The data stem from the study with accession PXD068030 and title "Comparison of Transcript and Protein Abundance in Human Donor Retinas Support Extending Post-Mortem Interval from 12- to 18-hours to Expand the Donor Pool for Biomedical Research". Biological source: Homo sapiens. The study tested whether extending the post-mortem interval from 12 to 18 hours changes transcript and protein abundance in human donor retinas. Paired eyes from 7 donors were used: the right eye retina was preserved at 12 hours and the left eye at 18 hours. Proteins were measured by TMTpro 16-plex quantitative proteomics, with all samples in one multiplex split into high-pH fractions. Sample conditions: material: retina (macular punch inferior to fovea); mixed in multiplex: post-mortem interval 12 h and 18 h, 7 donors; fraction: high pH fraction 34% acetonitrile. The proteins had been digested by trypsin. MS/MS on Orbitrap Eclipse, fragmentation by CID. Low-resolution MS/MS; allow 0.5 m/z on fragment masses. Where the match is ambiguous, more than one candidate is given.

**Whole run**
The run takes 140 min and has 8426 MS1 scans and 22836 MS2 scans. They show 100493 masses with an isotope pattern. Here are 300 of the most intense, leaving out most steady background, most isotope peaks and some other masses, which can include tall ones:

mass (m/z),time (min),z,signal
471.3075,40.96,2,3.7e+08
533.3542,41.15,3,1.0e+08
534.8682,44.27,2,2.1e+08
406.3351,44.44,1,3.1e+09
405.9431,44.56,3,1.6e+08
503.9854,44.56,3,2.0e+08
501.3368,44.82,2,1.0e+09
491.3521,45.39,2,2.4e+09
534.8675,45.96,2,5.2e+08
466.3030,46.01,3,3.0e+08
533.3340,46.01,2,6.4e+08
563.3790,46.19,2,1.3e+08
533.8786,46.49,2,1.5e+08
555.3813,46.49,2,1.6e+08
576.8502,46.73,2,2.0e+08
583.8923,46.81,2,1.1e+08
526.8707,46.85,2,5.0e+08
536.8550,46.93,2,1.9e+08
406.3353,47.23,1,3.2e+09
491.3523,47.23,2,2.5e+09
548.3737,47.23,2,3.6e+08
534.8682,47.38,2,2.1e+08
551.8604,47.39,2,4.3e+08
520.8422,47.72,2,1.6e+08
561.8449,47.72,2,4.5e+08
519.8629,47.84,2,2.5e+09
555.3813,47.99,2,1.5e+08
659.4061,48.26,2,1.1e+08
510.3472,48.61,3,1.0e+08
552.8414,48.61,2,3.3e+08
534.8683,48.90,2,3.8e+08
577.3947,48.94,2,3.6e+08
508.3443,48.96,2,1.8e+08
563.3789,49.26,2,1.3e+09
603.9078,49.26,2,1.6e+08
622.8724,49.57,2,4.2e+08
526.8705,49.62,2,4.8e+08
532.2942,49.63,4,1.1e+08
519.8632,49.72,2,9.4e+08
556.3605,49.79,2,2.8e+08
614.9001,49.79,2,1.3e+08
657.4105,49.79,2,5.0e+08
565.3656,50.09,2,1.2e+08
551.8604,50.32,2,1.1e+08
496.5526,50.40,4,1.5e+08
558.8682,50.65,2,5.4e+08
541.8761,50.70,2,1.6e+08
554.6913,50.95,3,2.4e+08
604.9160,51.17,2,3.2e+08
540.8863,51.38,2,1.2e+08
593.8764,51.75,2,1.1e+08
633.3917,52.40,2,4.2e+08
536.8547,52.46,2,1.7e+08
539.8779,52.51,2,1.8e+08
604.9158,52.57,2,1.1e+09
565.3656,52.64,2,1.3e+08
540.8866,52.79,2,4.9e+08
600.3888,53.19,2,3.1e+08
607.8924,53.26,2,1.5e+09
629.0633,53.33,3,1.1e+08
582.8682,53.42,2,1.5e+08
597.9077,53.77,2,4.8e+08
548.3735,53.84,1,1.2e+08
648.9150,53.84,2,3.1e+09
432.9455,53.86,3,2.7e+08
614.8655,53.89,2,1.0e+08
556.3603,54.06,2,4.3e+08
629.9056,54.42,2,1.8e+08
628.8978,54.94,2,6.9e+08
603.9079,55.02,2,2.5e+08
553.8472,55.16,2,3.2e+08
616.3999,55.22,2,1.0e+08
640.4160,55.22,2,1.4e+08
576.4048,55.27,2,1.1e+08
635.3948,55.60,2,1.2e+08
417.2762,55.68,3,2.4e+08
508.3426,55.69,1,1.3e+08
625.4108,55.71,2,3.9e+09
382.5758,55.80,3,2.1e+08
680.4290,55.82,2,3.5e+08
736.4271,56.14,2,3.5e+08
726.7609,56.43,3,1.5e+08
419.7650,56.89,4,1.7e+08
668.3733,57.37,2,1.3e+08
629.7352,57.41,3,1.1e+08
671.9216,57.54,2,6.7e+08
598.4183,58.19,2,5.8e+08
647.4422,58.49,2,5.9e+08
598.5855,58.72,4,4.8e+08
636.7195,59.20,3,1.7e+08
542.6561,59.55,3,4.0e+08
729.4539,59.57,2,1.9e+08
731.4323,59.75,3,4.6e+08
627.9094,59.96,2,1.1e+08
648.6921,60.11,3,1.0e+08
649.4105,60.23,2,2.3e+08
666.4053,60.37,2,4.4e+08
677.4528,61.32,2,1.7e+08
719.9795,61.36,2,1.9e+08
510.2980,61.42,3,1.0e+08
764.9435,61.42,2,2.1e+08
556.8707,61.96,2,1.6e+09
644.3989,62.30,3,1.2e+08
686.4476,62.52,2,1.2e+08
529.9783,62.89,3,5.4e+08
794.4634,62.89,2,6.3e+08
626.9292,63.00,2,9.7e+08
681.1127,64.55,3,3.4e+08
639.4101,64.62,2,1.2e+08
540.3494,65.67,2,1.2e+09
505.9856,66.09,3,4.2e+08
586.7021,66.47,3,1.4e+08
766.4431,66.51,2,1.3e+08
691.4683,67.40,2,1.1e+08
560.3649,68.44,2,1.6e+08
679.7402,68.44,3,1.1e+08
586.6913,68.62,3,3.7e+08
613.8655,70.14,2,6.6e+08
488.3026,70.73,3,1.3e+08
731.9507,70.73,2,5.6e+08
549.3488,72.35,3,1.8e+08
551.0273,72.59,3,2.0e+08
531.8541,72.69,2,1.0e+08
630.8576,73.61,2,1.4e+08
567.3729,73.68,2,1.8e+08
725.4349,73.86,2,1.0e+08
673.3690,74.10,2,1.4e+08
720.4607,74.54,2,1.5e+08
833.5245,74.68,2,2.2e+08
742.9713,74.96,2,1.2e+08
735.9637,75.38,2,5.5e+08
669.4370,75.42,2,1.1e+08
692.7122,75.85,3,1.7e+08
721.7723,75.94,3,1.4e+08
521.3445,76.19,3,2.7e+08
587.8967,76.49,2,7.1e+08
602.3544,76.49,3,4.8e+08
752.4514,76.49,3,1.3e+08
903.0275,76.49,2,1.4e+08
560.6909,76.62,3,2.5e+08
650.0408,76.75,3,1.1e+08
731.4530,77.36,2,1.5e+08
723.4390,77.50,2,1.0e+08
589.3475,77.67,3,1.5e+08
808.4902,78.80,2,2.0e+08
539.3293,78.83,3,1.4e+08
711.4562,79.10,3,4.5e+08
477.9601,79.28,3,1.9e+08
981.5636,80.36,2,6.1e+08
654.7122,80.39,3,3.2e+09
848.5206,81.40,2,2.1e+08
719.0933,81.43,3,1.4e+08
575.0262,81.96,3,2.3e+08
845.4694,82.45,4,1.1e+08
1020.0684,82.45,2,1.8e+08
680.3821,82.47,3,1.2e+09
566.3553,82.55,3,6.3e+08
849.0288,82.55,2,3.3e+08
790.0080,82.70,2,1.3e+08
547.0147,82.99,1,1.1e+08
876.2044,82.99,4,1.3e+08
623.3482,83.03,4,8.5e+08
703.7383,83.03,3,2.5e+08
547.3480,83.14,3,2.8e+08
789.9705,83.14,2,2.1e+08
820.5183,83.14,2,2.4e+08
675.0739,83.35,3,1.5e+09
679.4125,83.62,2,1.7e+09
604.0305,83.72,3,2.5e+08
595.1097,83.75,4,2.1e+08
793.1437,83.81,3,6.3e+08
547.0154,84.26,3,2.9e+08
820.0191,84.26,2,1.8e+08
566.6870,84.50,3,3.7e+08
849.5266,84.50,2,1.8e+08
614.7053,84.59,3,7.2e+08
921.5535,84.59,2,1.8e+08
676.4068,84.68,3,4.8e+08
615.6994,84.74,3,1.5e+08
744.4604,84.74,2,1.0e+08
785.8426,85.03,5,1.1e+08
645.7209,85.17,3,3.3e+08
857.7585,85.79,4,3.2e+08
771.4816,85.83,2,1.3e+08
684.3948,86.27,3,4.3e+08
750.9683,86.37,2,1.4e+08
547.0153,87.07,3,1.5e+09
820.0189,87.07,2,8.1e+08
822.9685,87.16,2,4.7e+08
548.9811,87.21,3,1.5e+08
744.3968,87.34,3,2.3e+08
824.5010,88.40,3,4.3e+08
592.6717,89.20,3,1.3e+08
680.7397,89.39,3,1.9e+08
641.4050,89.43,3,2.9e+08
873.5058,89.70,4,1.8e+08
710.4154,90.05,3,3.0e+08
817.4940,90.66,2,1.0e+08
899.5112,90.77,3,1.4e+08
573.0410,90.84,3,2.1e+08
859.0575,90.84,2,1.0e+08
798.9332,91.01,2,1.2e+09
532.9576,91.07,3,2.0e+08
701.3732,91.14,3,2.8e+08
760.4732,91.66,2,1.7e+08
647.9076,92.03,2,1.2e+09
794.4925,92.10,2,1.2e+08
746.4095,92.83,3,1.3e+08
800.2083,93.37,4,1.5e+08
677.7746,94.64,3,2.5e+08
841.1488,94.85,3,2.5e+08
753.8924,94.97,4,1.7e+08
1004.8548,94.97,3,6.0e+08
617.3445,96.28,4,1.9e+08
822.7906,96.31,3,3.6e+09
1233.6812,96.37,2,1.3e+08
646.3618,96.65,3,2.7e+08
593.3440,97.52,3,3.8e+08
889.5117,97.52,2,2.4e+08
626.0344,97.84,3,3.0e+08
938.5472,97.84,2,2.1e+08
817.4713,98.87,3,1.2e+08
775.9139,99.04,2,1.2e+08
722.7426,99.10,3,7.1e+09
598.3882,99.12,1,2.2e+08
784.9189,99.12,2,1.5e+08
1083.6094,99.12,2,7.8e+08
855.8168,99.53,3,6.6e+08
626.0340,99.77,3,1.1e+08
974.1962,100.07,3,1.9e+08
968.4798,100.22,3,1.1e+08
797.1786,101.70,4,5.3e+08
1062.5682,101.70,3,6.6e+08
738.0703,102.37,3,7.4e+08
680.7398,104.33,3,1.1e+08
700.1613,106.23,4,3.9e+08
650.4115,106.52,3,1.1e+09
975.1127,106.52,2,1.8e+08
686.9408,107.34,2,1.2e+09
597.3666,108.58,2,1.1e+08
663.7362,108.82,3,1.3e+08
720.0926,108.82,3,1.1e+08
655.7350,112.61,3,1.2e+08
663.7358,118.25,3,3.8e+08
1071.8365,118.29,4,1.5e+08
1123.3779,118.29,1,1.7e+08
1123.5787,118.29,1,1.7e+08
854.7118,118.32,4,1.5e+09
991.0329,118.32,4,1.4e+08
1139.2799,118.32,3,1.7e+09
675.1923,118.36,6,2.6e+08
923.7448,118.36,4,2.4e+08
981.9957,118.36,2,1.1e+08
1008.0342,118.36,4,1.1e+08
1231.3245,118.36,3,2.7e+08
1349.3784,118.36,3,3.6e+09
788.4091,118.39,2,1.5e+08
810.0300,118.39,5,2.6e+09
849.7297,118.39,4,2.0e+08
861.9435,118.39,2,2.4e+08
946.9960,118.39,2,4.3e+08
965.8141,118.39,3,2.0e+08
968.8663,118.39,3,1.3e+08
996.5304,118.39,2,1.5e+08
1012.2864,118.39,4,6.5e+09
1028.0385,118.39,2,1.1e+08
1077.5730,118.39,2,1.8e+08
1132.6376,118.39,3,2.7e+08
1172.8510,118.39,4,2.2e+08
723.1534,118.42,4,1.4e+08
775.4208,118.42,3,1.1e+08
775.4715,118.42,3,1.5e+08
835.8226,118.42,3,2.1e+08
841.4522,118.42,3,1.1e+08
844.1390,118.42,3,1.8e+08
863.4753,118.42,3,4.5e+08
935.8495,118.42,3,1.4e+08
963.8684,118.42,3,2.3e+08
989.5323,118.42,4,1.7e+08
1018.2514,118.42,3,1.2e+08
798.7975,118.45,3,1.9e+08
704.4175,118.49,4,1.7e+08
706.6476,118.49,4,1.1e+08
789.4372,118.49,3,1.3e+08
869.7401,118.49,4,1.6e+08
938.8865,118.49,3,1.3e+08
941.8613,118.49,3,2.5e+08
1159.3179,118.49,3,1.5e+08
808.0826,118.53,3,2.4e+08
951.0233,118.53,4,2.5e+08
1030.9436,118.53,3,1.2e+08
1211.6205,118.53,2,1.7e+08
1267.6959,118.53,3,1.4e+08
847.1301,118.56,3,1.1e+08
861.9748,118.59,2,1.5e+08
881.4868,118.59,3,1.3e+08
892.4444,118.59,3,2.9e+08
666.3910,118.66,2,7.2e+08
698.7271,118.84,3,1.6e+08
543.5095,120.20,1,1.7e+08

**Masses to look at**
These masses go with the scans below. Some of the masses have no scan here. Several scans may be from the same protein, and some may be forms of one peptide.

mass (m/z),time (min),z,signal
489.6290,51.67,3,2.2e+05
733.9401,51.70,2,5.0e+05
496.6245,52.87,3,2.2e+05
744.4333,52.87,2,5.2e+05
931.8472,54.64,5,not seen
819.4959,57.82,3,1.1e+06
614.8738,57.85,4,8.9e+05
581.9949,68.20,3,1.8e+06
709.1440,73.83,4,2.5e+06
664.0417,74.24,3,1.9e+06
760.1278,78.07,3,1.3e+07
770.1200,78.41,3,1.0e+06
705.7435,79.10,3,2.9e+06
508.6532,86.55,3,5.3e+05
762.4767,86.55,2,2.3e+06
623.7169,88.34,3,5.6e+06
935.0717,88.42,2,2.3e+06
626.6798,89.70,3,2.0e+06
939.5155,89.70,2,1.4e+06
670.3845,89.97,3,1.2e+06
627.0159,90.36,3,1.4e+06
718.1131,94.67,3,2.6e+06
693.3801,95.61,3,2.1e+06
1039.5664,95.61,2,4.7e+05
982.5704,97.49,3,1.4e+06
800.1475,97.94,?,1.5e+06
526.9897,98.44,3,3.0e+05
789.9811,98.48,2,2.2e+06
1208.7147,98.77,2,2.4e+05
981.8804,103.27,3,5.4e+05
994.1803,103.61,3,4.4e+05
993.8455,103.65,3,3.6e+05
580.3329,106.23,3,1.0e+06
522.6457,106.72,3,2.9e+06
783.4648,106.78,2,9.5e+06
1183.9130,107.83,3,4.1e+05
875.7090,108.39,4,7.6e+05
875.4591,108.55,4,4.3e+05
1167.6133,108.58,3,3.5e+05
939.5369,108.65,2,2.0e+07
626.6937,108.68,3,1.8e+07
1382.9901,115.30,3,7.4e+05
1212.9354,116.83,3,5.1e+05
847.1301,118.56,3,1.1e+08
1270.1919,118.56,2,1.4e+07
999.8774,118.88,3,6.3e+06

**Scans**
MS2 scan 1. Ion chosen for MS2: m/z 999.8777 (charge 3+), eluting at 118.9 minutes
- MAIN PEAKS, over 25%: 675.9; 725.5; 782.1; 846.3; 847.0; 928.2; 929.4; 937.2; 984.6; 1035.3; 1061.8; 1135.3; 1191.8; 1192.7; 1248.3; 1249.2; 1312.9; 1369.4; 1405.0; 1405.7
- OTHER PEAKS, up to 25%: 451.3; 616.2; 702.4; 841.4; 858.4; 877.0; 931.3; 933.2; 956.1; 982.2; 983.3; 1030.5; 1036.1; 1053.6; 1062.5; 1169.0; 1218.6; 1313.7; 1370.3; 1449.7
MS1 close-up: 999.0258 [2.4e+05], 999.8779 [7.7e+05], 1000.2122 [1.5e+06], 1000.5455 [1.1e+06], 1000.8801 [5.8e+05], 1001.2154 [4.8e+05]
Likeliest peptide: [TMTpro]-IGVGAPVYM[Oxidation]AAVLEYLTAEILELAGN
Confidence: fairly high
Marked peaks:
616.2: y6
858.4: y8
1030.5: y10
702.4: b5
675.9: b11 2+
1449.7: b12
725.5: b12 2+
782.1: b13 2+
846.3: b14 2+
928.2: b15 2+
984.6: b16 2+
1035.3: b17 2+
1135.3: b19 2+
1191.8: b20 2+
1248.3: b21 2+
1312.9: b22 2+
1369.4: b23 2+
1405.0: b24 2+
841.4: y8-NH3
1061.8: b8 or b18-H2O 2+

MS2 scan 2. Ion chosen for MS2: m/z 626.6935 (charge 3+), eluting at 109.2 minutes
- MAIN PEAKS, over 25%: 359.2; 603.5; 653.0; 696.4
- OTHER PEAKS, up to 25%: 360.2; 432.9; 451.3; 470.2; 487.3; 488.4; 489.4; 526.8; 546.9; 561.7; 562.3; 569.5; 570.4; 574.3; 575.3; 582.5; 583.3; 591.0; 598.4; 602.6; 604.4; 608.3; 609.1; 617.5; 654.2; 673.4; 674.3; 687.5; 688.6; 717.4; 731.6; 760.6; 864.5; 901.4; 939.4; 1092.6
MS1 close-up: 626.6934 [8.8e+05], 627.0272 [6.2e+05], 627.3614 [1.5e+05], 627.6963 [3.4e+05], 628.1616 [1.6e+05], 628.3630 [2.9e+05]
Likeliest peptide: [TMTpro]-GLELFLDLVSQPSR
Confidence: high
Marked peaks:
359.2: y3
487.3: y4
574.3: y5
673.4: y6
901.4: y8
451.3: y8 2+
717.4: b4
864.5: b5
432.9: b5 2+
489.4: b6 2+
1092.6: b7
546.9: b7 2+
603.5: b8 2+
653.0: b9 2+
696.4: b10 2+
760.6: b11 2+
470.2: y4-NH3
687.5: b10-H2O 2+
360.2: y3 isotope
488.4: y4 isotope
575.3: y5 isotope
674.3: y6 isotope

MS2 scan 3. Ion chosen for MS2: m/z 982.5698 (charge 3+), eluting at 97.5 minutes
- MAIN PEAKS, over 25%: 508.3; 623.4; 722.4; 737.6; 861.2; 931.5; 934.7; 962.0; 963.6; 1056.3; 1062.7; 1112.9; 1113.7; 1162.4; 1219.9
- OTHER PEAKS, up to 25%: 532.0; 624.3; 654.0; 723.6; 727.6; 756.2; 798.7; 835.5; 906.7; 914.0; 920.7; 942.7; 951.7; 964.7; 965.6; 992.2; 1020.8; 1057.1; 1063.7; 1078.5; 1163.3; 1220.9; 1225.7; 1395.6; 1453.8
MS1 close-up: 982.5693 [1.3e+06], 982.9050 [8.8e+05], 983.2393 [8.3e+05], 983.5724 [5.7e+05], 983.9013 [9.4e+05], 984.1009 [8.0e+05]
Likeliest peptide: [TMTpro]-K[TMTpro]PEVPFFGPLFDGAIVN[Deamidated]GK[TMTpro]
Confidence: high
Marked peaks:
508.3: y2
623.4: y3
722.4: y4
835.5: y5
906.7: y6
1078.5: y8
1225.7: y9
942.7: y15 2+
737.6: b1
1062.7: b4
532.0: b4 2+
654.0: b6 2+
1453.8: b7
727.6: b7 2+
756.2: b8 2+
861.2: b10 2+
934.7: b11 2+
1020.8: b13 2+
1056.3: b14 2+
1112.9: b15 2+
1162.4: b16 2+
1219.9: b17 2+
963.6: y7 or b3
992.2: y16 2+ or b12 2+
624.3: y3 isotope
723.6: y4 isotope
1063.7: b4 isotope

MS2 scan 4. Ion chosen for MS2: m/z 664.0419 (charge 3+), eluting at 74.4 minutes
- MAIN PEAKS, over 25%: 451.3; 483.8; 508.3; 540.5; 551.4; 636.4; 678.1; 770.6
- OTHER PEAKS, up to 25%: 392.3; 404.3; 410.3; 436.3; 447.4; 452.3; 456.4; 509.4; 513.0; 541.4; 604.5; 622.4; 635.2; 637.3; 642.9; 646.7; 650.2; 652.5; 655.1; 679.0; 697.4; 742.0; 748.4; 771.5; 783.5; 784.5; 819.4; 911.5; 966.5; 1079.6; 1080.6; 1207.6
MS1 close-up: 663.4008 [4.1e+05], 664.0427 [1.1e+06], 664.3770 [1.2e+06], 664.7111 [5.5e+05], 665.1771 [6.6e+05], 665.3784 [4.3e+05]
Likeliest peptide: [TMTpro]-MPSQAFLQFQGK[TMTpro]
Confidence: high
Marked peaks:
451.3: y1
508.3: y2
636.4: y3
783.5: y4
392.3: y4 2+
911.5: y5
456.4: y5 2+
513.0: y6 2+
436.3: b1
748.4: b4
819.4: b5
410.3: b5 2+
966.5: b6
483.8: b6 2+
1079.6: b7
540.5: b7 2+
1207.6: b8
604.5: b8 2+
678.1: b9 2+
742.0: b10 2+
770.6: b11 2+
509.4: y2 isotope
637.3: y3 isotope
784.5: y4 isotope
1080.6: b7 isotope

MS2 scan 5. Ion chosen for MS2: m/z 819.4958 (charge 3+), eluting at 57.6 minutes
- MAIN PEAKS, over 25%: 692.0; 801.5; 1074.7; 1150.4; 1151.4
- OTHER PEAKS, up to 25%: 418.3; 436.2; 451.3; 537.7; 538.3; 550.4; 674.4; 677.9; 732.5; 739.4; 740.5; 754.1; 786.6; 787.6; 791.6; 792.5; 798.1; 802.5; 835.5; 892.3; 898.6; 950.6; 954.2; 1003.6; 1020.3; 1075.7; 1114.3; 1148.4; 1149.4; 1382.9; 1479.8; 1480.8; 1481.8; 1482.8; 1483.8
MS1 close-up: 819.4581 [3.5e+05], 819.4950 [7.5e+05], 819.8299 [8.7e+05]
Likeliest peptide: [TMTpro]-INAAIYK[TMTpro]PPSQDVK[TMTpro]
Confidence: high
Marked peaks:
451.3: y1
550.4: y2
1074.7: y7
537.7: y7 2+
754.1: y8 2+
835.5: y9 2+
892.3: y10 2+
1020.3: y13 2+
418.3: b1
674.4: b4
787.6: b5
950.6: b6
1382.9: b7
692.0: b7 2+
1479.8: b8
1003.6: b13 2+
954.2: b12 2+ or y12-H2O 2+
1075.7: y7 isotope
1480.8: b8 isotope

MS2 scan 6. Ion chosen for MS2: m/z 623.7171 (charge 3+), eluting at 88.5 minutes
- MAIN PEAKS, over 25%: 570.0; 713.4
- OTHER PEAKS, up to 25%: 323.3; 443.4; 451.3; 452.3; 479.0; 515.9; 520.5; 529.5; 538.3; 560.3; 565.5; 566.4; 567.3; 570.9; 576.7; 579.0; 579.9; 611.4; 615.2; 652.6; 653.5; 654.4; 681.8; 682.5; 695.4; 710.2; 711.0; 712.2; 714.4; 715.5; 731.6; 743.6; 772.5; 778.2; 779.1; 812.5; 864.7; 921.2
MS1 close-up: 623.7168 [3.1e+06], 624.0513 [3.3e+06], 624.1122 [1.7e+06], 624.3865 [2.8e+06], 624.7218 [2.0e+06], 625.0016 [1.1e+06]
Likeliest peptide: [TMTpro]-ASLPVIATVFDK[TMTpro]
Confidence: high
Marked peaks:
451.3: y1
566.4: y2
713.4: y3
812.5: y4
772.5: b5
479.0: b7 2+
529.5: b8 2+
579.0: b9 2+
652.6: b10 2+
520.5: b8-H2O 2+
570.0: b9-H2O 2+
452.3: y1 isotope
567.3: y2 isotope
714.4: y3 isotope

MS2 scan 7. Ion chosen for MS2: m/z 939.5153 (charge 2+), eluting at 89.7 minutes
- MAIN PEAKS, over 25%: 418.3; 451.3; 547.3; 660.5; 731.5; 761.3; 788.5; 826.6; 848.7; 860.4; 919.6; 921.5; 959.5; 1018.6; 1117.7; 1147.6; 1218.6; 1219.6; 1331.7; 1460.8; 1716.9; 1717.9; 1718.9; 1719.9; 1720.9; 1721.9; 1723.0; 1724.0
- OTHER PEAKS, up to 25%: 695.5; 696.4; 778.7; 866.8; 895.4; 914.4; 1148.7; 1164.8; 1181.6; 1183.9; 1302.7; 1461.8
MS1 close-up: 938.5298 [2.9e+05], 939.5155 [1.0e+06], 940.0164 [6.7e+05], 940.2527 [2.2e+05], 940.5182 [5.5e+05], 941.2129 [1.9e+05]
Likeliest peptide: [TMTpro]-LEIAGMVVGQWAGSR
Confidence: high
Marked peaks:
761.3: y7
860.4: y8
959.5: y9
1147.6: y11
1218.6: y12
1331.7: y13
1460.8: y14
418.3: b1
547.3: b2
660.5: b3
731.5: b4
788.5: b5
919.6: b6
1018.6: b7
1117.7: b8
1302.7: b10
1148.7: y11 isotope
1219.6: y12 isotope
1461.8: y14 isotope

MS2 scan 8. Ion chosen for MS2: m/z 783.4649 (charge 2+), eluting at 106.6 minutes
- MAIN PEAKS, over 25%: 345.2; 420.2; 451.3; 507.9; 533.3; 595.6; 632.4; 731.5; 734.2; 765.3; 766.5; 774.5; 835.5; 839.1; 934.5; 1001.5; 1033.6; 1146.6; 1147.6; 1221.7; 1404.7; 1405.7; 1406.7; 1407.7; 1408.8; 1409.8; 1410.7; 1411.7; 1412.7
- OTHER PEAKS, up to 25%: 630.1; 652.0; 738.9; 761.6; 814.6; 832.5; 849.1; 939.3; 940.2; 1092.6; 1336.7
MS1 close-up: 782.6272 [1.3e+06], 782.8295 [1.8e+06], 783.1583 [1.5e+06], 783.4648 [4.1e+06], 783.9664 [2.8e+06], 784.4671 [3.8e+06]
Likeliest peptide: [TMTpro]-DLVVTFLEGLR
Confidence: high
Marked peaks:
345.2: y3
835.5: y7
934.5: y8
1033.6: y9
1146.6: y10
420.2: b1
533.3: b2
632.4: b3
731.5: b4
832.5: b5
1092.6: b7
1221.7: b8
814.6: b5-H2O
774.5: precursor-H2O 2+
1147.6: y10 isotope

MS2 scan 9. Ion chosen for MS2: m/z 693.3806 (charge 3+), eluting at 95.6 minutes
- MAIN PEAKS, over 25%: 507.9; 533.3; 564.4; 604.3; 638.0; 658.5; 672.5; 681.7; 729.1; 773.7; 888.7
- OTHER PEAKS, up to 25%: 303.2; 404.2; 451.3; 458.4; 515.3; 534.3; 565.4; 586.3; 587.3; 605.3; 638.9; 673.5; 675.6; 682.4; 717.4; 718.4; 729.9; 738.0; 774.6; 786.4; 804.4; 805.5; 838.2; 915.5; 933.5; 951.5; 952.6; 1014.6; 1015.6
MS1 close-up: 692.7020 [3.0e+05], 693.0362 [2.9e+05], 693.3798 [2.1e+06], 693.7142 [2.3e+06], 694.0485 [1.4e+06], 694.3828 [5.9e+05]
Likeliest peptide: [TMTpro]-QYVYGVLFSLAETQR
Confidence: high
Marked peaks:
303.2: y2
404.2: y3
533.3: y4
604.3: y5
717.4: y6
804.4: y7
951.5: y8
915.5: b5
1014.6: b6
507.9: b6 2+
564.4: b7 2+
638.0: b8 2+
681.7: b9 2+
738.0: b10 2+
773.7: b11 2+
838.2: b12 2+
888.7: b13 2+
515.3: y4-H2O
586.3: y5-H2O
786.4: y7-H2O
933.5: y8-H2O
672.5: b9-H2O 2+
729.1: b10-H2O 2+
534.3: y4 isotope
605.3: y5 isotope
718.4: y6 isotope
805.5: y7 isotope
1015.6: b6 isotope

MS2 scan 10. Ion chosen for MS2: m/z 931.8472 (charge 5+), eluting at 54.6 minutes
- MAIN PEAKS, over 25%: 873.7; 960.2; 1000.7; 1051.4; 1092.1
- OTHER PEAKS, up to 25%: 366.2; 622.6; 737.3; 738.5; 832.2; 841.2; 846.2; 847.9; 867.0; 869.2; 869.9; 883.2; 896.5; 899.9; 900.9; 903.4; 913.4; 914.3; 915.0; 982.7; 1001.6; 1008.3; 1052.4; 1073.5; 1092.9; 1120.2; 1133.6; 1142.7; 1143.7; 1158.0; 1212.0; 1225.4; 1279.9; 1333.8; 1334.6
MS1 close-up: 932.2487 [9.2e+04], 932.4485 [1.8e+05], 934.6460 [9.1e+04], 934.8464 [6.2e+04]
Likeliest peptide: [TMTpro]-VPVYETPAGWRFFSNLMDSGRC[Carbamidomethyl]NLC[Carbamidomethyl]GEESFGTGSDHLR with an M+2 precursor
Confidence: low
Other contenders: [TMTpro]-HGGAGGSPSVTWARASSSLSSSSSSSSAASSLDADEDGPMPSRNR (very low)
The fragments do not clearly separate these candidates.
Marked peaks for the leading candidate:
1120.2: y20 2+

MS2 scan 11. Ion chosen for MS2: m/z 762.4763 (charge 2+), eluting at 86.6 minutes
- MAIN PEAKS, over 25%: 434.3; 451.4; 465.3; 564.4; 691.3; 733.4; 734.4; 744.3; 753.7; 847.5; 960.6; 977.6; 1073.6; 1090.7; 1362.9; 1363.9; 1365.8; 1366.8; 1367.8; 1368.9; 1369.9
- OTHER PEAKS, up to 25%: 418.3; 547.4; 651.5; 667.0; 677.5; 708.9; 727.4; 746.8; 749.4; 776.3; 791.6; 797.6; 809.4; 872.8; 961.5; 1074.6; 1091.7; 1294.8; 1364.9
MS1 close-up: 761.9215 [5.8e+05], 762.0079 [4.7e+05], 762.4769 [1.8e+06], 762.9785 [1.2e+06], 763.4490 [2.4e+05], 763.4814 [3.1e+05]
Likeliest peptide: [TMTpro]-ELWNLLK[TMTpro]
Confidence: high
Marked peaks:
451.4: y1
564.4: y2
677.5: y3
791.6: y4
977.6: y5
1090.7: y6
434.3: b1
547.4: b2
733.4: b3
847.5: b4
960.6: b5
1073.6: b6
753.7: precursor-H2O 2+
961.5: b5 isotope
1074.6: b6 isotope
1091.7: y6 isotope

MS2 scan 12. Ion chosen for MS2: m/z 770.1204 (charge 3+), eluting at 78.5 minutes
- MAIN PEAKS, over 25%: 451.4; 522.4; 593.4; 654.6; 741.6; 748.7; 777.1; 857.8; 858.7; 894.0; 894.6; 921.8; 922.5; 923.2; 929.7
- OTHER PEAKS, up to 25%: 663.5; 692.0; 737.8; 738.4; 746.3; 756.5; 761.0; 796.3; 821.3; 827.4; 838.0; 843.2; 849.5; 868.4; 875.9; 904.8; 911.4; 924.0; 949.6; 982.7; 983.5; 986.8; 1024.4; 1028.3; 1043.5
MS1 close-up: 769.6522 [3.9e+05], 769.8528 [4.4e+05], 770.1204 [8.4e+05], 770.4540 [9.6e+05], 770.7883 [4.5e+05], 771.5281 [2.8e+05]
Likeliest peptide: [TMTpro]-SYLVTGVTTVGVAYAAK[TMTpro]
Confidence: high
Marked peaks:
451.4: y1
522.4: y2
593.4: y3
756.5: y4
827.4: y5
821.3: y14 2+
663.5: b10 2+
692.0: b11 2+
741.6: b12 2+
777.1: b13 2+
858.7: b14 2+
894.0: b15 2+
929.7: b16 2+
738.4: y4-H2O
654.6: b10-H2O 2+
849.5: b14-H2O 2+

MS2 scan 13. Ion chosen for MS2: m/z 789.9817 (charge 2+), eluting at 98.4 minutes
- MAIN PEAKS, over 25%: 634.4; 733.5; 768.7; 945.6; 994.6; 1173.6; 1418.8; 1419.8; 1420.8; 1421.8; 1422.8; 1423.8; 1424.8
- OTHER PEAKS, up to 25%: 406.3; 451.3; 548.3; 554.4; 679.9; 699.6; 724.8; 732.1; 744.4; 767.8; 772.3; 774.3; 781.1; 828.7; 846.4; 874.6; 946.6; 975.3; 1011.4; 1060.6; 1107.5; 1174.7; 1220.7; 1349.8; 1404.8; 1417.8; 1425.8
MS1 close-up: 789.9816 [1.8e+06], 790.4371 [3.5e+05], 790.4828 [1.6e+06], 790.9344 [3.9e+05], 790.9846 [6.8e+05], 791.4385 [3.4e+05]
Likeliest peptide: [TMTpro]-TLDVFNIILAR
Confidence: high
Marked peaks:
699.6: y6
846.4: y7
945.6: y8
1060.6: y9
1173.6: y10
406.3: b1
634.4: b3
733.5: b4
994.6: b6
1107.5: b7
1220.7: b8
1404.8: b10
781.1: precursor-H2O 2+
946.6: y8 isotope
1174.7: y10 isotope

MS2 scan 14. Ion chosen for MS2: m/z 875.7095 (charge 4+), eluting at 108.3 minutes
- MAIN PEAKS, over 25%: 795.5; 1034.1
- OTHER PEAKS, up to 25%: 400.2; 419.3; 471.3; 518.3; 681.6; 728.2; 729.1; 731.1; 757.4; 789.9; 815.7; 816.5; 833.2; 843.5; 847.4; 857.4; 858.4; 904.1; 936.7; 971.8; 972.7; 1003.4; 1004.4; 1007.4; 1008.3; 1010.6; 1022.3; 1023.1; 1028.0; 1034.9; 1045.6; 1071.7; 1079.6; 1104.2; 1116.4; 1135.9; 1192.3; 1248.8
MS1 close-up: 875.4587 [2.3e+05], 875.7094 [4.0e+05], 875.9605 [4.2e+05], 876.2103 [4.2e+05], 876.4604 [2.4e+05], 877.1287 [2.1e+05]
Likeliest peptide: [TMTpro]-FLSAFHEPQVGLIQAAQQLLC[Carbamidomethyl]DEQAPQR with an M+1 precursor
Confidence: high
Marked peaks:
400.2: y3
471.3: y4
728.2: y6
843.5: y7
1003.4: y8
1116.4: y9
681.6: b9 2+
731.1: b10 2+
936.7: b14 2+
1071.7: b17 2+
1135.9: b18 2+
1192.3: b19 2+
1248.8: b20 2+
1034.1: b25 3+
729.1: y6 isotope

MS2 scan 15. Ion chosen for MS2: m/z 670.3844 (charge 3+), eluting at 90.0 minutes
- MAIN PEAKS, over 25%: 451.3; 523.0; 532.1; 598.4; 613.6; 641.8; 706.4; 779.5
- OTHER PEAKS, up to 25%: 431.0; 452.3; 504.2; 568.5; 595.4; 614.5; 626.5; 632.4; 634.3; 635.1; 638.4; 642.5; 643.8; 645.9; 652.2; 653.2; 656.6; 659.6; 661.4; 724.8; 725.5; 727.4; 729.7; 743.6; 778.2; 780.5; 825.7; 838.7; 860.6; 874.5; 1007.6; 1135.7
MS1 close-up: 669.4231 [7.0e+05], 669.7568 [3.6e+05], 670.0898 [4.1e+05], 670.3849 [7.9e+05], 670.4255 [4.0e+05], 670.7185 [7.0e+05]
Likeliest peptide: [TMTpro]-ITNNLFQFEFK[TMTpro]
Confidence: high
Marked peaks:
451.3: y1
598.4: y2
727.4: y3
874.5: y4
860.6: b5
431.0: b5 2+
1007.6: b6
504.2: b6 2+
1135.7: b7
568.5: b7 2+
641.8: b8 2+
706.4: b9 2+
452.3: y1 isotope

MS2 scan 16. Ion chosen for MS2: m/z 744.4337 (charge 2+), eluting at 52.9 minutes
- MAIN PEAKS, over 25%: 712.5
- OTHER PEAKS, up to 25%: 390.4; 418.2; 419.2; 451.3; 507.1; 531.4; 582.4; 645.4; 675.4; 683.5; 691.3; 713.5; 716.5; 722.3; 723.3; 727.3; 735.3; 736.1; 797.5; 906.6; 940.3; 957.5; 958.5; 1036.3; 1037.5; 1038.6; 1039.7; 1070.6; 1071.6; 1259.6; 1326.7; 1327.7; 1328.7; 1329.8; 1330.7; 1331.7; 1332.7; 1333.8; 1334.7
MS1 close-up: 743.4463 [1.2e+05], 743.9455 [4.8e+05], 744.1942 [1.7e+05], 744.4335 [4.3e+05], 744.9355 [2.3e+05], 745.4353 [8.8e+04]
Likeliest peptide: [TMTpro]-LIC[Carbamidomethyl]NTMK[TMTpro]
Confidence: high
Marked peaks:
451.3: y1
582.4: y2
683.5: y3
797.5: y4
957.5: y5
1070.6: y6
418.2: b1
531.4: b2
691.3: b3
906.6: b5
1037.5: b6
958.5: y5 isotope
1071.6: y6 isotope

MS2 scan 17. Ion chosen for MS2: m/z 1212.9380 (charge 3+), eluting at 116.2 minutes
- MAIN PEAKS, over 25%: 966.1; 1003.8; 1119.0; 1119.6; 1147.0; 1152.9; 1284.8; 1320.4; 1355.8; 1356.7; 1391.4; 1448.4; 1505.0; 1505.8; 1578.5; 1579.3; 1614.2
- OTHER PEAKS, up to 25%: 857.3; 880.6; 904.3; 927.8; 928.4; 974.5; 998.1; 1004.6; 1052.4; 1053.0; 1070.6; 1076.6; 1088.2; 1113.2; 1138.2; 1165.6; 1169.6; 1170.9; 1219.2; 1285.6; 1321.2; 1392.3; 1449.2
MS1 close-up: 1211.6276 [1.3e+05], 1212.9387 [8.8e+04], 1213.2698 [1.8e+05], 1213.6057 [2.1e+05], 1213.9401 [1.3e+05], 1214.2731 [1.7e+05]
Likeliest peptide: [TMTpro]-C[Carbamidomethyl]PHPLTFDVNNPLHLDYVMAAANLFAQTY
Confidence: fairly high
Marked peaks:
1088.2: b16 2+
1169.6: b17 2+
1219.2: b18 2+
1284.8: b19 2+
1320.4: b20 2+
880.6: b20 3+
1355.8: b21 2+
904.3: b21 3+
1391.4: b22 2+
1448.4: b23 2+
966.1: b23 3+
1505.0: b24 2+
1003.8: b24 3+
1578.5: b25 2+
1614.2: b26 2+
1152.9: b28 3+
1076.6: y19 2+ or b26 3+

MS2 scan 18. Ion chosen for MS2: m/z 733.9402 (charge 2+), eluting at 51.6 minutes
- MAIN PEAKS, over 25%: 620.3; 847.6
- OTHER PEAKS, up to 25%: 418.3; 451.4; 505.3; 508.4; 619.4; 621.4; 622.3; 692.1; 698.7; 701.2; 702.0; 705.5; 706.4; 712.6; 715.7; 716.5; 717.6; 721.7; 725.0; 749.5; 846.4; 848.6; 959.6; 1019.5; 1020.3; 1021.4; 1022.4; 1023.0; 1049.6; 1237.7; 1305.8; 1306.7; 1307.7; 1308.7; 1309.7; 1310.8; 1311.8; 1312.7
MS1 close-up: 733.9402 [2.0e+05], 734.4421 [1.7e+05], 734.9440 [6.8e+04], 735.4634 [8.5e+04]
Likeliest peptide: [TMTpro]-LSDIPEGK[TMTpro]
Confidence: high
Marked peaks:
451.4: y1
508.4: y2
847.6: y5
1049.6: y7
418.3: b1
505.3: b2
620.3: b3
959.6: b6
619.4: y3-H2O
716.5: y4-H2O
705.5: a4
725.0: precursor-H2O 2+
621.4: b3 isotope
717.6: y4-H2O isotope
848.6: y5 isotope

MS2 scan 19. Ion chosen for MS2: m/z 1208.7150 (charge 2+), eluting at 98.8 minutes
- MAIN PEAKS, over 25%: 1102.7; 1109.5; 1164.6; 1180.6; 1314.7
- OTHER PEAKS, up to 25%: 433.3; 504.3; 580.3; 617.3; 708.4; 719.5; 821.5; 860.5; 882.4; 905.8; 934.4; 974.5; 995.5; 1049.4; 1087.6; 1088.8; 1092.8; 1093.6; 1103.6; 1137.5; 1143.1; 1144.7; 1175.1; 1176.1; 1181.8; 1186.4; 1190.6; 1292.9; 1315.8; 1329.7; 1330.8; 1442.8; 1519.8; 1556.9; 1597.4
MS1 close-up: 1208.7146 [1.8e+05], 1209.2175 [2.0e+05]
Likeliest peptide: [TMTpro]-QAIGWNINIPALLQEK[TMTpro]
Confidence: high
Marked peaks:
580.3: y2
708.4: y3
821.5: y4
934.4: y5
1102.7: y7
1329.7: y9
1442.8: y10
1556.9: y11
504.3: b2
617.3: b3
860.5: b5
974.5: b6
1087.6: b7
1314.7: b9
1088.8: b7 isotope
1103.6: y7 isotope
1315.8: b9 isotope
1330.8: y9 isotope

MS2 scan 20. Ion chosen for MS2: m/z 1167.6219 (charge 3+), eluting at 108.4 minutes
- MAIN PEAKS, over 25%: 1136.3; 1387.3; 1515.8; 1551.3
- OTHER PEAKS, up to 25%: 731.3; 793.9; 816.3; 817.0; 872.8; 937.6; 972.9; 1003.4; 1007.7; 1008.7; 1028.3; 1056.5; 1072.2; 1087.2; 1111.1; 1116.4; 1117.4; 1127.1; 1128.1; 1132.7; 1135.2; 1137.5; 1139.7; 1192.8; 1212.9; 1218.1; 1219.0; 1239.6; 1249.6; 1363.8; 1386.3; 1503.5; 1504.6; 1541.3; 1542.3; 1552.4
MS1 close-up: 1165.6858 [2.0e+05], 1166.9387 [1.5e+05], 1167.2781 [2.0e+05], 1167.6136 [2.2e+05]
Likeliest peptide: [TMTpro]-FLSAFHEPQVGLIQAAQQLLC[Carbamidomethyl]DEQAPQR with an M+2 precursor
Confidence: low
Other contenders: [TMTpro]-FLSAFHEPQ[Deamidated]VGLIQAAQQLLC[Carbamidomethyl]DEQAPQR with an M+1 precursor (very low)
Either deamidation, or the instrument picked a heavier isotope.
Marked peaks for the leading candidate:
1003.4: y8
1116.4: y9
872.8: b13 2+
1007.7: b16 2+
1386.3: b22 2+
1239.6: b20-H2O 2+
1541.3: b25-H2O 2+
1117.4: y9 isotope

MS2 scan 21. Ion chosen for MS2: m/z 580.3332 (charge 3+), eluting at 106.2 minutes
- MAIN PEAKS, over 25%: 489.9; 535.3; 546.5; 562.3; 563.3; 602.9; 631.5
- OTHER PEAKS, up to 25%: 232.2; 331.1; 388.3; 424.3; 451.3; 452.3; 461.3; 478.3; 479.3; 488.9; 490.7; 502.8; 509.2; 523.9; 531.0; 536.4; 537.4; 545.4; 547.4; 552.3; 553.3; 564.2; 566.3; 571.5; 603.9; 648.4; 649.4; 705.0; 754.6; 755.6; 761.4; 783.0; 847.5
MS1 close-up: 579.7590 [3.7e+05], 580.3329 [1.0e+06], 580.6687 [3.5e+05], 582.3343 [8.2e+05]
Likeliest peptide: [TMTpro]-VSDLQMLLGFVGR
Confidence: high
Marked peaks:
232.2: y2
331.1: y3
478.3: y4
535.3: y5
648.4: y6
761.4: y7
847.5: b5
489.9: b6 2+
546.5: b7 2+
602.9: b8 2+
631.5: b9 2+
705.0: b10 2+
754.6: b11 2+
783.0: b12 2+
461.3: y4-NH3
479.3: y4 isotope
536.4: y5 isotope
649.4: y6 isotope

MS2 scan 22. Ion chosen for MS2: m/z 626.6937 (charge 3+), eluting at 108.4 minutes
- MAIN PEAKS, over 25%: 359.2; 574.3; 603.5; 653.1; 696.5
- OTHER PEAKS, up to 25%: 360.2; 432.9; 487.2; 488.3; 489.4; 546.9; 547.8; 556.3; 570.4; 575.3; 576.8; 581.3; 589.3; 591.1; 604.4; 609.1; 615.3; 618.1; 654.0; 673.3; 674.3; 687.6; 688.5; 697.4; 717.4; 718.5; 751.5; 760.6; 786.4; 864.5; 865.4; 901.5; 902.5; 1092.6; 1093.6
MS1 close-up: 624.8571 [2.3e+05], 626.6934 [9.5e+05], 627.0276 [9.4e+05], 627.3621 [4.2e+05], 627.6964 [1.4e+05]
The same precursor as scan 2. Shared peaks include scan 2's b9 2+, b10 2+, b11 2+, y3, y4, y5, y6 and y8.
Likeliest peptide: [TMTpro]-GLELFLDLVSQPSR
Confidence: high
Marked peaks:
359.2: y3
487.2: y4
574.3: y5
673.3: y6
786.4: y7
901.5: y8
717.4: b4
864.5: b5
432.9: b5 2+
489.4: b6 2+
1092.6: b7
546.9: b7 2+
603.5: b8 2+
653.1: b9 2+
696.5: b10 2+
760.6: b11 2+
687.6: b10-H2O 2+
751.5: b11-H2O 2+
360.2: y3 isotope
488.3: y4 isotope
575.3: y5 isotope
674.3: y6 isotope
718.5: b4 isotope
865.4: b5 isotope
902.5: y8 isotope
1093.6: b7 isotope

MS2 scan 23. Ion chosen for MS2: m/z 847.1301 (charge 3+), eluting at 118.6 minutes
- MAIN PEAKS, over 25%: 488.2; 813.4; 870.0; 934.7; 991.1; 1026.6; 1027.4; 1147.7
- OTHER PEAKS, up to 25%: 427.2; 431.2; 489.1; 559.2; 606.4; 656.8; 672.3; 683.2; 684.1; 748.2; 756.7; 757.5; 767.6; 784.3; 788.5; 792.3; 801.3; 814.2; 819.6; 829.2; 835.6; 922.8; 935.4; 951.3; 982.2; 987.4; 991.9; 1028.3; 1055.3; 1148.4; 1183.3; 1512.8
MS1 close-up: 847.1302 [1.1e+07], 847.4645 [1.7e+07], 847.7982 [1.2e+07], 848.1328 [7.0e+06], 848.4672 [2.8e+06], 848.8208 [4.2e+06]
Likeliest peptide: [TMTpro]-M[Oxidation]AAVLEYLTAEILELAGNAAR
Confidence: fairly high
Marked peaks:
431.2: y4
488.2: y5
559.2: y6
672.3: y7
801.3: y8
935.4: b6
1512.8: b11
756.7: b11 2+
813.4: b12 2+
870.0: b13 2+
934.7: b14 2+
991.1: b15 2+
1026.6: b16 2+
1055.3: b17 2+
1147.7: b19 2+
1183.3: b20 2+
784.3: y8-NH3
788.5: b5-H2O
683.2: b10-H2O 2+
982.2: b15-H2O 2+
489.1: y5 isotope

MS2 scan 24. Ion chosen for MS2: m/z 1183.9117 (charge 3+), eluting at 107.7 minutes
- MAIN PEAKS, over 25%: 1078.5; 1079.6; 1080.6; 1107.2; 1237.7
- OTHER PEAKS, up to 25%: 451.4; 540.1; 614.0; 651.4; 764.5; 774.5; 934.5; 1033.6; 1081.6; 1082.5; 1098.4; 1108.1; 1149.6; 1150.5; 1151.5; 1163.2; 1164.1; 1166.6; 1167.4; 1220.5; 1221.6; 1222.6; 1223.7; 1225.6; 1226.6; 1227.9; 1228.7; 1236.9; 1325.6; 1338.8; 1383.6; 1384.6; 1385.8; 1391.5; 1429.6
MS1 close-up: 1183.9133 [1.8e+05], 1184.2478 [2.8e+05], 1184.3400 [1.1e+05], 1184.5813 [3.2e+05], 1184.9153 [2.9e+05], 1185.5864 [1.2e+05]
Likeliest peptide: [TMTpro]-VEQLC[Carbamidomethyl]SGAAYC[Carbamidomethyl]QFM[Oxidation]DMLFPGC[Carbamidomethyl]ISLK[TMTpro]
Confidence: low
Other contenders: [TMTpro]-VEQLC[Carbamidomethyl]SGAAYC[Carbamidomethyl]QFMDM[Oxidation]LFPGC[Carbamidomethyl]ISLK[TMTpro] (low)
The peaks do not settle the modification site.
Marked peaks for the leading candidate:
451.4: y1
651.4: y3
764.5: y4
1225.6: y8
1338.8: y9
774.5: b4
934.5: b5
1149.6: b8
1220.5: b9
1383.6: b10
1163.2: b17 2+
1384.6: b21-H2O 2+
540.1: y7 2+ or b7 2+
1078.5: b7 or y7
1236.9: y18 2+ or b18 2+
1221.6: b9 isotope

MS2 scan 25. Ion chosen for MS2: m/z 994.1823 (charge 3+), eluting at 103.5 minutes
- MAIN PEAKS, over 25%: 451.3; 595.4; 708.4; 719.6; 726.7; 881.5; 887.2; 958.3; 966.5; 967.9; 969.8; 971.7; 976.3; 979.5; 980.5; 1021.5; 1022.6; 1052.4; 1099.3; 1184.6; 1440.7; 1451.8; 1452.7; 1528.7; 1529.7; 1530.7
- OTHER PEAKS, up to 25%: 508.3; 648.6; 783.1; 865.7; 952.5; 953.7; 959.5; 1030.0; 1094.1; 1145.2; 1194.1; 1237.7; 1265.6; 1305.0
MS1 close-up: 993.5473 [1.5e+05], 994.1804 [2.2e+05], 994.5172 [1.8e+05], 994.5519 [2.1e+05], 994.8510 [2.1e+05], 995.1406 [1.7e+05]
Likeliest peptide: [TMTpro]-WNYIASSEC[Carbamidomethyl]LPFWPESLSGK[TMTpro] with an M+1 precursor
Confidence: fairly high
Marked peaks:
451.3: y1
508.3: y2
595.4: y3
708.4: y4
1021.5: y7
1451.8: y10
726.7: y10 2+
783.1: y11 2+
881.5: b4
952.5: b5
1528.7: b10
887.2: b12 2+
1022.6: y7 isotope

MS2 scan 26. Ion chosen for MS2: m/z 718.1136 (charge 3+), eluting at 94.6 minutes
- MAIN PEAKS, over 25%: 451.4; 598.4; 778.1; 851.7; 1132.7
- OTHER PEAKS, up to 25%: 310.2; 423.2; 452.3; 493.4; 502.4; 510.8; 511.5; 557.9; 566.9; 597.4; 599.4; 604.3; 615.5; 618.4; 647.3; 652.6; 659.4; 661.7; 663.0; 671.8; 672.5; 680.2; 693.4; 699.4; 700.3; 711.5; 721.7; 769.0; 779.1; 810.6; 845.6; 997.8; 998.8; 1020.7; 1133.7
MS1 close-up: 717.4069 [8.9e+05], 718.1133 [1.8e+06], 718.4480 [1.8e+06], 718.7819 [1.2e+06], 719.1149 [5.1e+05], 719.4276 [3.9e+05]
Likeliest peptide: [TMTpro]-ILSVQGTEPLVLFK[TMTpro]
Confidence: high
Marked peaks:
451.4: y1
598.4: y2
711.5: y3
810.6: y4
1020.7: y6
510.8: y6 2+
618.4: b3
845.6: b5
502.4: b7 2+
1132.7: b8
615.5: b9 2+
671.8: b10 2+
778.1: b12 2+
851.7: b13 2+
693.4: y3-H2O
493.4: b7-H2O 2+
557.9: b8-H2O 2+
663.0: b10-H2O 2+
769.0: b12-H2O 2+
452.3: y1 isotope
599.4: y2 isotope
1133.7: b8 isotope

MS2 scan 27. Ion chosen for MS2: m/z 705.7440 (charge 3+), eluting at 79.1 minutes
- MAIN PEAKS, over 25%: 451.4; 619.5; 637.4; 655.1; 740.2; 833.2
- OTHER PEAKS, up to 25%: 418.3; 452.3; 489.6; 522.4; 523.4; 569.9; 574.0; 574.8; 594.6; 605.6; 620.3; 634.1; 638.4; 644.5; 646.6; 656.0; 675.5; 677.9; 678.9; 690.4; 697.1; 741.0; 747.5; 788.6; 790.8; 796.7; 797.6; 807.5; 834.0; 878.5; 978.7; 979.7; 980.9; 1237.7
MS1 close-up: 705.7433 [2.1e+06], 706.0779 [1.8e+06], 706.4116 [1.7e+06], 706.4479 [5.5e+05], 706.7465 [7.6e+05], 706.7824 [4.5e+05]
Likeliest peptide: [TMTpro]-ILLGNYC[Carbamidomethyl]VAVADAK[TMTpro]
Confidence: high
Marked peaks:
451.4: y1
522.4: y2
637.4: y3
807.5: y5
878.5: y6
489.6: y7 2+
418.3: b1
644.5: b3
978.7: b6
1237.7: b8
619.5: b8 2+
655.1: b9 2+
740.2: b11 2+
833.2: b13 2+
690.4: y4-H2O
788.6: b12-H2O 2+
797.6: b12 2+ or b5-H2O
452.3: y1 isotope
523.4: y2 isotope
638.4: y3 isotope
979.7: b6 isotope

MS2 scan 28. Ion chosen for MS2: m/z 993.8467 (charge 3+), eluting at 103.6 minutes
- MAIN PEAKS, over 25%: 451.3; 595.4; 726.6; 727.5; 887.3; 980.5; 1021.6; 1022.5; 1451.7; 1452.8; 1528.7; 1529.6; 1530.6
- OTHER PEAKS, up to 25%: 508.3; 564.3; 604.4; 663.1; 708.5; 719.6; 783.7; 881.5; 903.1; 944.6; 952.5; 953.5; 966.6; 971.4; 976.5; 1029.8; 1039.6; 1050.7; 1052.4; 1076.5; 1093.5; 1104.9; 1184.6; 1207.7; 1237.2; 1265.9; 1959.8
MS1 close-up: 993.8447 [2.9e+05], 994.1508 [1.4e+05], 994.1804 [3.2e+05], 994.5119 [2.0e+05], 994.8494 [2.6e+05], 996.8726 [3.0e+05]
Likeliest peptide: [TMTpro]-WNYIASSEC[Carbamidomethyl]LPFWPESLSGK[TMTpro]
Confidence: high
Marked peaks:
451.3: y1
508.3: y2
595.4: y3
708.5: y4
1021.6: y7
1207.7: y8
604.4: y8 2+
1451.7: y10
726.6: y10 2+
881.5: b4
952.5: b5
1039.6: b6
1528.7: b10
887.3: b12 2+
1022.5: y7 isotope
1452.8: y10 isotope

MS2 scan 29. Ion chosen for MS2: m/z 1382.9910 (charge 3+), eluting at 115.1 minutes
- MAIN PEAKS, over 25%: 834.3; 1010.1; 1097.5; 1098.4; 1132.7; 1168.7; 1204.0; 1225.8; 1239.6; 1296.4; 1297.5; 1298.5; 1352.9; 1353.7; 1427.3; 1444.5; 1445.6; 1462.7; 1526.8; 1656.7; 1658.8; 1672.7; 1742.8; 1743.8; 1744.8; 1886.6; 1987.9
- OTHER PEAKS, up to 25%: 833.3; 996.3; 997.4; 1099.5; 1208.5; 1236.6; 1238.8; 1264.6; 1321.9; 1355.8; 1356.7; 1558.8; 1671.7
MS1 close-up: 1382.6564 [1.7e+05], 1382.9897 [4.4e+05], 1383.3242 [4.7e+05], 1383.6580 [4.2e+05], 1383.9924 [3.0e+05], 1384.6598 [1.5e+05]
Likeliest peptide: C[Carbamidomethyl]PHPLTFDVNNPLHLDYVMAAANLFAQTYGLTGSQDR
Confidence: fairly high
Marked peaks:
833.3: y8
996.3: y9
1097.5: y10
1225.8: y11
1321.9: y24 2+
1297.5: y35 3+
1132.7: b19 2+
1204.0: b21 2+
1352.9: b24 2+
1742.8: b31 2+
1208.5: y11-NH3
1296.4: b23 2+ or y12
1098.4: y10 isotope

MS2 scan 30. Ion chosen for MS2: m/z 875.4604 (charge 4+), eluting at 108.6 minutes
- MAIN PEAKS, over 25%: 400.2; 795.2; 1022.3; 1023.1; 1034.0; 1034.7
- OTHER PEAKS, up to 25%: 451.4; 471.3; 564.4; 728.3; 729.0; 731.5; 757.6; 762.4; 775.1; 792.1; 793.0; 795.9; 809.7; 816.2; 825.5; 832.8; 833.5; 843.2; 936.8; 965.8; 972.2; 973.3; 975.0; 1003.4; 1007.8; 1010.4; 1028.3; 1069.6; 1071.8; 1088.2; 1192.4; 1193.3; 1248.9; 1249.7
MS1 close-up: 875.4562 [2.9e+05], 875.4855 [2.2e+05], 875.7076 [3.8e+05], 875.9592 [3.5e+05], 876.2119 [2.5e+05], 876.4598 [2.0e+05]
Likeliest peptide: [TMTpro]-FLSAFHEPQVGLIQAAQQLLC[Carbamidomethyl]DEQAPQR
Confidence: fairly high
Marked peaks:
400.2: y3
471.3: y4
728.3: y6
1003.4: y8
1069.6: y19 2+
816.2: b12 2+
936.8: b14 2+
972.2: b15 2+
1007.8: b16 2+
1071.8: b17 2+
1192.4: b19 2+
1248.9: b20 2+
825.5: y7-H2O

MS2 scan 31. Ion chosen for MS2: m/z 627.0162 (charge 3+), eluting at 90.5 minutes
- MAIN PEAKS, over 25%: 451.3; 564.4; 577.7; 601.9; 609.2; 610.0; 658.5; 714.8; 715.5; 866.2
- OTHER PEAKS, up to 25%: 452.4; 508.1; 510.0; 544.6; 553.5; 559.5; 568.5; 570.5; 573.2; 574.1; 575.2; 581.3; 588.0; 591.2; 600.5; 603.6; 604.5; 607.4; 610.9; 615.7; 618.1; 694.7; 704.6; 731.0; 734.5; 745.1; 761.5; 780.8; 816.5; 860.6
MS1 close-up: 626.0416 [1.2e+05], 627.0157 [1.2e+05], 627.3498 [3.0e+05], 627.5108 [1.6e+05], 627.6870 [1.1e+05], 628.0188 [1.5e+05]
Likeliest peptide: [TMTpro]-LEIAGMVVGQWAGSR with an M+1 precursor
Confidence: very low
Marked peaks:
761.5: y7
860.6: y8
731.0: y14 2+
510.0: b7 2+
559.5: b8 2+
588.0: b9 2+
745.1: b11 2+

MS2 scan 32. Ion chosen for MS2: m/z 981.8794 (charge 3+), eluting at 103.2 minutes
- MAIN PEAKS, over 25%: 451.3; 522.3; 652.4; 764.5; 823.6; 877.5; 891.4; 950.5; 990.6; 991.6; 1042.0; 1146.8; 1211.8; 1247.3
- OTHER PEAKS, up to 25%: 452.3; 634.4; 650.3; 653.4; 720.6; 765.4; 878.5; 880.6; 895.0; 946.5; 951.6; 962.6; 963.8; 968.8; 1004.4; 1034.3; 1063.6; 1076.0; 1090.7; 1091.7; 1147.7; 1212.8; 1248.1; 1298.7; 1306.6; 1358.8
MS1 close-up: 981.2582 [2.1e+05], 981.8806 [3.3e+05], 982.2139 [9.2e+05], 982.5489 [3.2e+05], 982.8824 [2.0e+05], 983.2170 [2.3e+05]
Likeliest peptide: [TMTpro]-FSLPQLPPNPLEQDLWNQAK[TMTpro]
Confidence: high
Marked peaks:
451.3: y1
522.3: y2
650.3: y3
764.5: y4
950.5: y5
1063.6: y6
1306.6: y8
823.6: y11 2+
880.6: y12 2+
1034.3: y15 2+
1146.8: y17 2+
652.4: b3
877.5: b5
990.6: b6
1298.7: b9
1090.7: b16 2+
1211.8: b18 2+
1247.3: b19 2+
634.4: b3-H2O
962.6: a6
653.4: b3 isotope
765.4: y4 isotope
878.5: b5 isotope
951.6: y5 isotope
991.6: b6 isotope

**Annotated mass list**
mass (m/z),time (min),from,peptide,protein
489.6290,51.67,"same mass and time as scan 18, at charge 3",[TMTpro]-LSDIPEGK[TMTpro],UQCRFS1P1 (or a close relative)
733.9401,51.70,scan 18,[TMTpro]-LSDIPEGK[TMTpro],UQCRFS1P1 (or a close relative)
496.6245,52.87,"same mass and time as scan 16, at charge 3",[TMTpro]-LIC[Carbamidomethyl]NTMK[TMTpro],RALGAPA1
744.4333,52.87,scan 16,[TMTpro]-LIC[Carbamidomethyl]NTMK[TMTpro],RALGAPA1
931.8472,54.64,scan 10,[TMTpro]-VPVYETPAGWRFFSNLMDSGRC[Carbamidomethyl]NLC[Carbamidomethyl]GEESFGTGSDHLR with an M+2 precursor (only a guess),"PGM5, if the peptide is right"
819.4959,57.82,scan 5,[TMTpro]-INAAIYK[TMTpro]PPSQDVK[TMTpro],MYO7A
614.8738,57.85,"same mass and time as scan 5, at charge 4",[TMTpro]-INAAIYK[TMTpro]PPSQDVK[TMTpro],MYO7A
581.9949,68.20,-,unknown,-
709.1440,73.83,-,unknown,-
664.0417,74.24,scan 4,[TMTpro]-MPSQAFLQFQGK[TMTpro],RALGAPA1
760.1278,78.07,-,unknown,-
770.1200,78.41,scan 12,[TMTpro]-SYLVTGVTTVGVAYAAK[TMTpro],UQCRFS1P1 (or a close relative)
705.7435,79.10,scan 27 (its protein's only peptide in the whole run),[TMTpro]-ILLGNYC[Carbamidomethyl]VAVADAK[TMTpro],SUGT1 (rests on one peptide)
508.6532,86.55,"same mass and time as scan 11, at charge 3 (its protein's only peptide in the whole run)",[TMTpro]-ELWNLLK[TMTpro],IKBKB (rests on one peptide)
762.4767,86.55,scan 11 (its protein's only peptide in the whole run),[TMTpro]-ELWNLLK[TMTpro],IKBKB (rests on one peptide)
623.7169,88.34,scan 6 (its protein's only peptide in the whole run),[TMTpro]-ASLPVIATVFDK[TMTpro],RMC1 (rests on one peptide)
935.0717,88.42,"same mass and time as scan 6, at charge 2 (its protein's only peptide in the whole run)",[TMTpro]-ASLPVIATVFDK[TMTpro],RMC1 (rests on one peptide)
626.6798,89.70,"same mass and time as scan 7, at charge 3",[TMTpro]-LEIAGMVVGQWAGSR,FAM120C
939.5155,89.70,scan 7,[TMTpro]-LEIAGMVVGQWAGSR,FAM120C
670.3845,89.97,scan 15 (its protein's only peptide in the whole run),[TMTpro]-ITNNLFQFEFK[TMTpro],LZTR1 (rests on one peptide)
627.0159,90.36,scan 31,[TMTpro]-LEIAGMVVGQWAGSR with an M+1 precursor (only a guess),"FAM120C, if the peptide is right"
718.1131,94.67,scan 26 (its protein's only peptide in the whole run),[TMTpro]-ILSVQGTEPLVLFK[TMTpro],NOL11 (rests on one peptide)
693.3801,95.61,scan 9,[TMTpro]-QYVYGVLFSLAETQR,FAM120C
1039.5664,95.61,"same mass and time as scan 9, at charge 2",[TMTpro]-QYVYGVLFSLAETQR,FAM120C
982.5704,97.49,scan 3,[TMTpro]-K[TMTpro]PEVPFFGPLFDGAIVN[Deamidated]GK[TMTpro],RALGAPA1
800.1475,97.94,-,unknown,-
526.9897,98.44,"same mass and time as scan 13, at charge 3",[TMTpro]-TLDVFNIILAR,VPS13C
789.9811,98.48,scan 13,[TMTpro]-TLDVFNIILAR,VPS13C
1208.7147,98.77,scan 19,[TMTpro]-QAIGWNINIPALLQEK[TMTpro],WDR37
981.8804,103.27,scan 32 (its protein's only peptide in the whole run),[TMTpro]-FSLPQLPPNPLEQDLWNQAK[TMTpro],BBS1 (rests on one peptide)
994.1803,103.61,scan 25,[TMTpro]-WNYIASSEC[Carbamidomethyl]LPFWPESLSGK[TMTpro] with an M+1 precursor,VPS13C
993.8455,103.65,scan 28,[TMTpro]-WNYIASSEC[Carbamidomethyl]LPFWPESLSGK[TMTpro],VPS13C
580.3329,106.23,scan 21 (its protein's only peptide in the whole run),[TMTpro]-VSDLQMLLGFVGR,PIAS4 (rests on one peptide)
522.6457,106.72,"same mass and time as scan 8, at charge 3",[TMTpro]-DLVVTFLEGLR,MYO7A
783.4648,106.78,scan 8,[TMTpro]-DLVVTFLEGLR,MYO7A
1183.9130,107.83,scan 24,[TMTpro]-VEQLC[Carbamidomethyl]SGAAYC[Carbamidomethyl]QFM[Oxidation]DMLFPGC[Carbamidomethyl]ISLK[TMTpro] (site uncertain),MAPRE2
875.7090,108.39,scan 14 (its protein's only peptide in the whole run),[TMTpro]-FLSAFHEPQVGLIQAAQQLLC[Carbamidomethyl]DEQAPQR with an M+1 precursor,DFFB (rests on one peptide)
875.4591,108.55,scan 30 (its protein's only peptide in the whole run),[TMTpro]-FLSAFHEPQVGLIQAAQQLLC[Carbamidomethyl]DEQAPQR,DFFB (rests on one peptide)
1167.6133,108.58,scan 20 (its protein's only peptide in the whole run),[TMTpro]-FLSAFHEPQVGLIQAAQQLLC[Carbamidomethyl]DEQAPQR with an M+2 precursor (only a guess),"DFFB, if the peptide is right (rests on one peptide)"
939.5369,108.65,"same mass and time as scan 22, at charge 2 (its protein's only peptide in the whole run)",[TMTpro]-GLELFLDLVSQPSR,GSTT2B (or a close relative) (rests on one peptide)
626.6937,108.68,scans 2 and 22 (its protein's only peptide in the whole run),[TMTpro]-GLELFLDLVSQPSR,GSTT2B (or a close relative) (rests on one peptide)
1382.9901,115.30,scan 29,C[Carbamidomethyl]PHPLTFDVNNPLHLDYVMAAANLFAQTYGLTGSQDR,UBA1
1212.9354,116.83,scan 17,[TMTpro]-C[Carbamidomethyl]PHPLTFDVNNPLHLDYVMAAANLFAQTY,UBA1
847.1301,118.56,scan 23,[TMTpro]-M[Oxidation]AAVLEYLTAEILELAGNAAR,MACROH2A1 (or a close relative)
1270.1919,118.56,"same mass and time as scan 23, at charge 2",[TMTpro]-M[Oxidation]AAVLEYLTAEILELAGNAAR,MACROH2A1 (or a close relative)
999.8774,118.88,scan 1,[TMTpro]-IGVGAPVYM[Oxidation]AAVLEYLTAEILELAGN,MACROH2A1

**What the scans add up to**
- Scans 1 and 23: 2 peptides of Core histone macro-H2A.1 (MACROH2A1, O75367). These scans cover residues 41-69 of its 369 residues. 1 of the peptides could also come from a close relative.
- Scans 3, 4 and 16: 3 peptides of Ral GTPase-activating protein subunit alpha-1 (RALGAPA1, Q6GYQ0). These scans cover residues 596-607, 1151-1157 and 1948-1966 of its 2036 residues.
- Scans 5 and 8: 2 peptides of Unconventional myosin-VIIa (MYO7A, Q13402). These scans cover residues 414-427 and 1592-1602 of its 2215 residues.
- Scans 7 and 9: 2 peptides of Constitutive coactivator of PPAR-gamma-like protein 2 (FAM120C, Q9NX05). These scans cover residues 659-673 and 958-972 of its 1096 residues. Scan 31 may belong here too.
- Scans 12 and 18: 2 peptides of Putative cytochrome b-c1 complex subunit Rieske-like protein 1 (UQCRFS1P1, P0C7P4). These scans cover residues 123-139 and 165-172 of its 283 residues. Each could also come from a close relative.
- Scans 13, 25 and 28: 2 peptides of Intermembrane lipid transfer protein VPS13C (VPS13C, Q709C8). These scans cover residues 435-445 and 2898-2917 of its 3753 residues.
- Scans 17 and 29: 2 peptides of Ubiquitin-like modifier-activating enzyme 1 (UBA1, P22314). These scans cover residues 748-784 of its 1058 residues.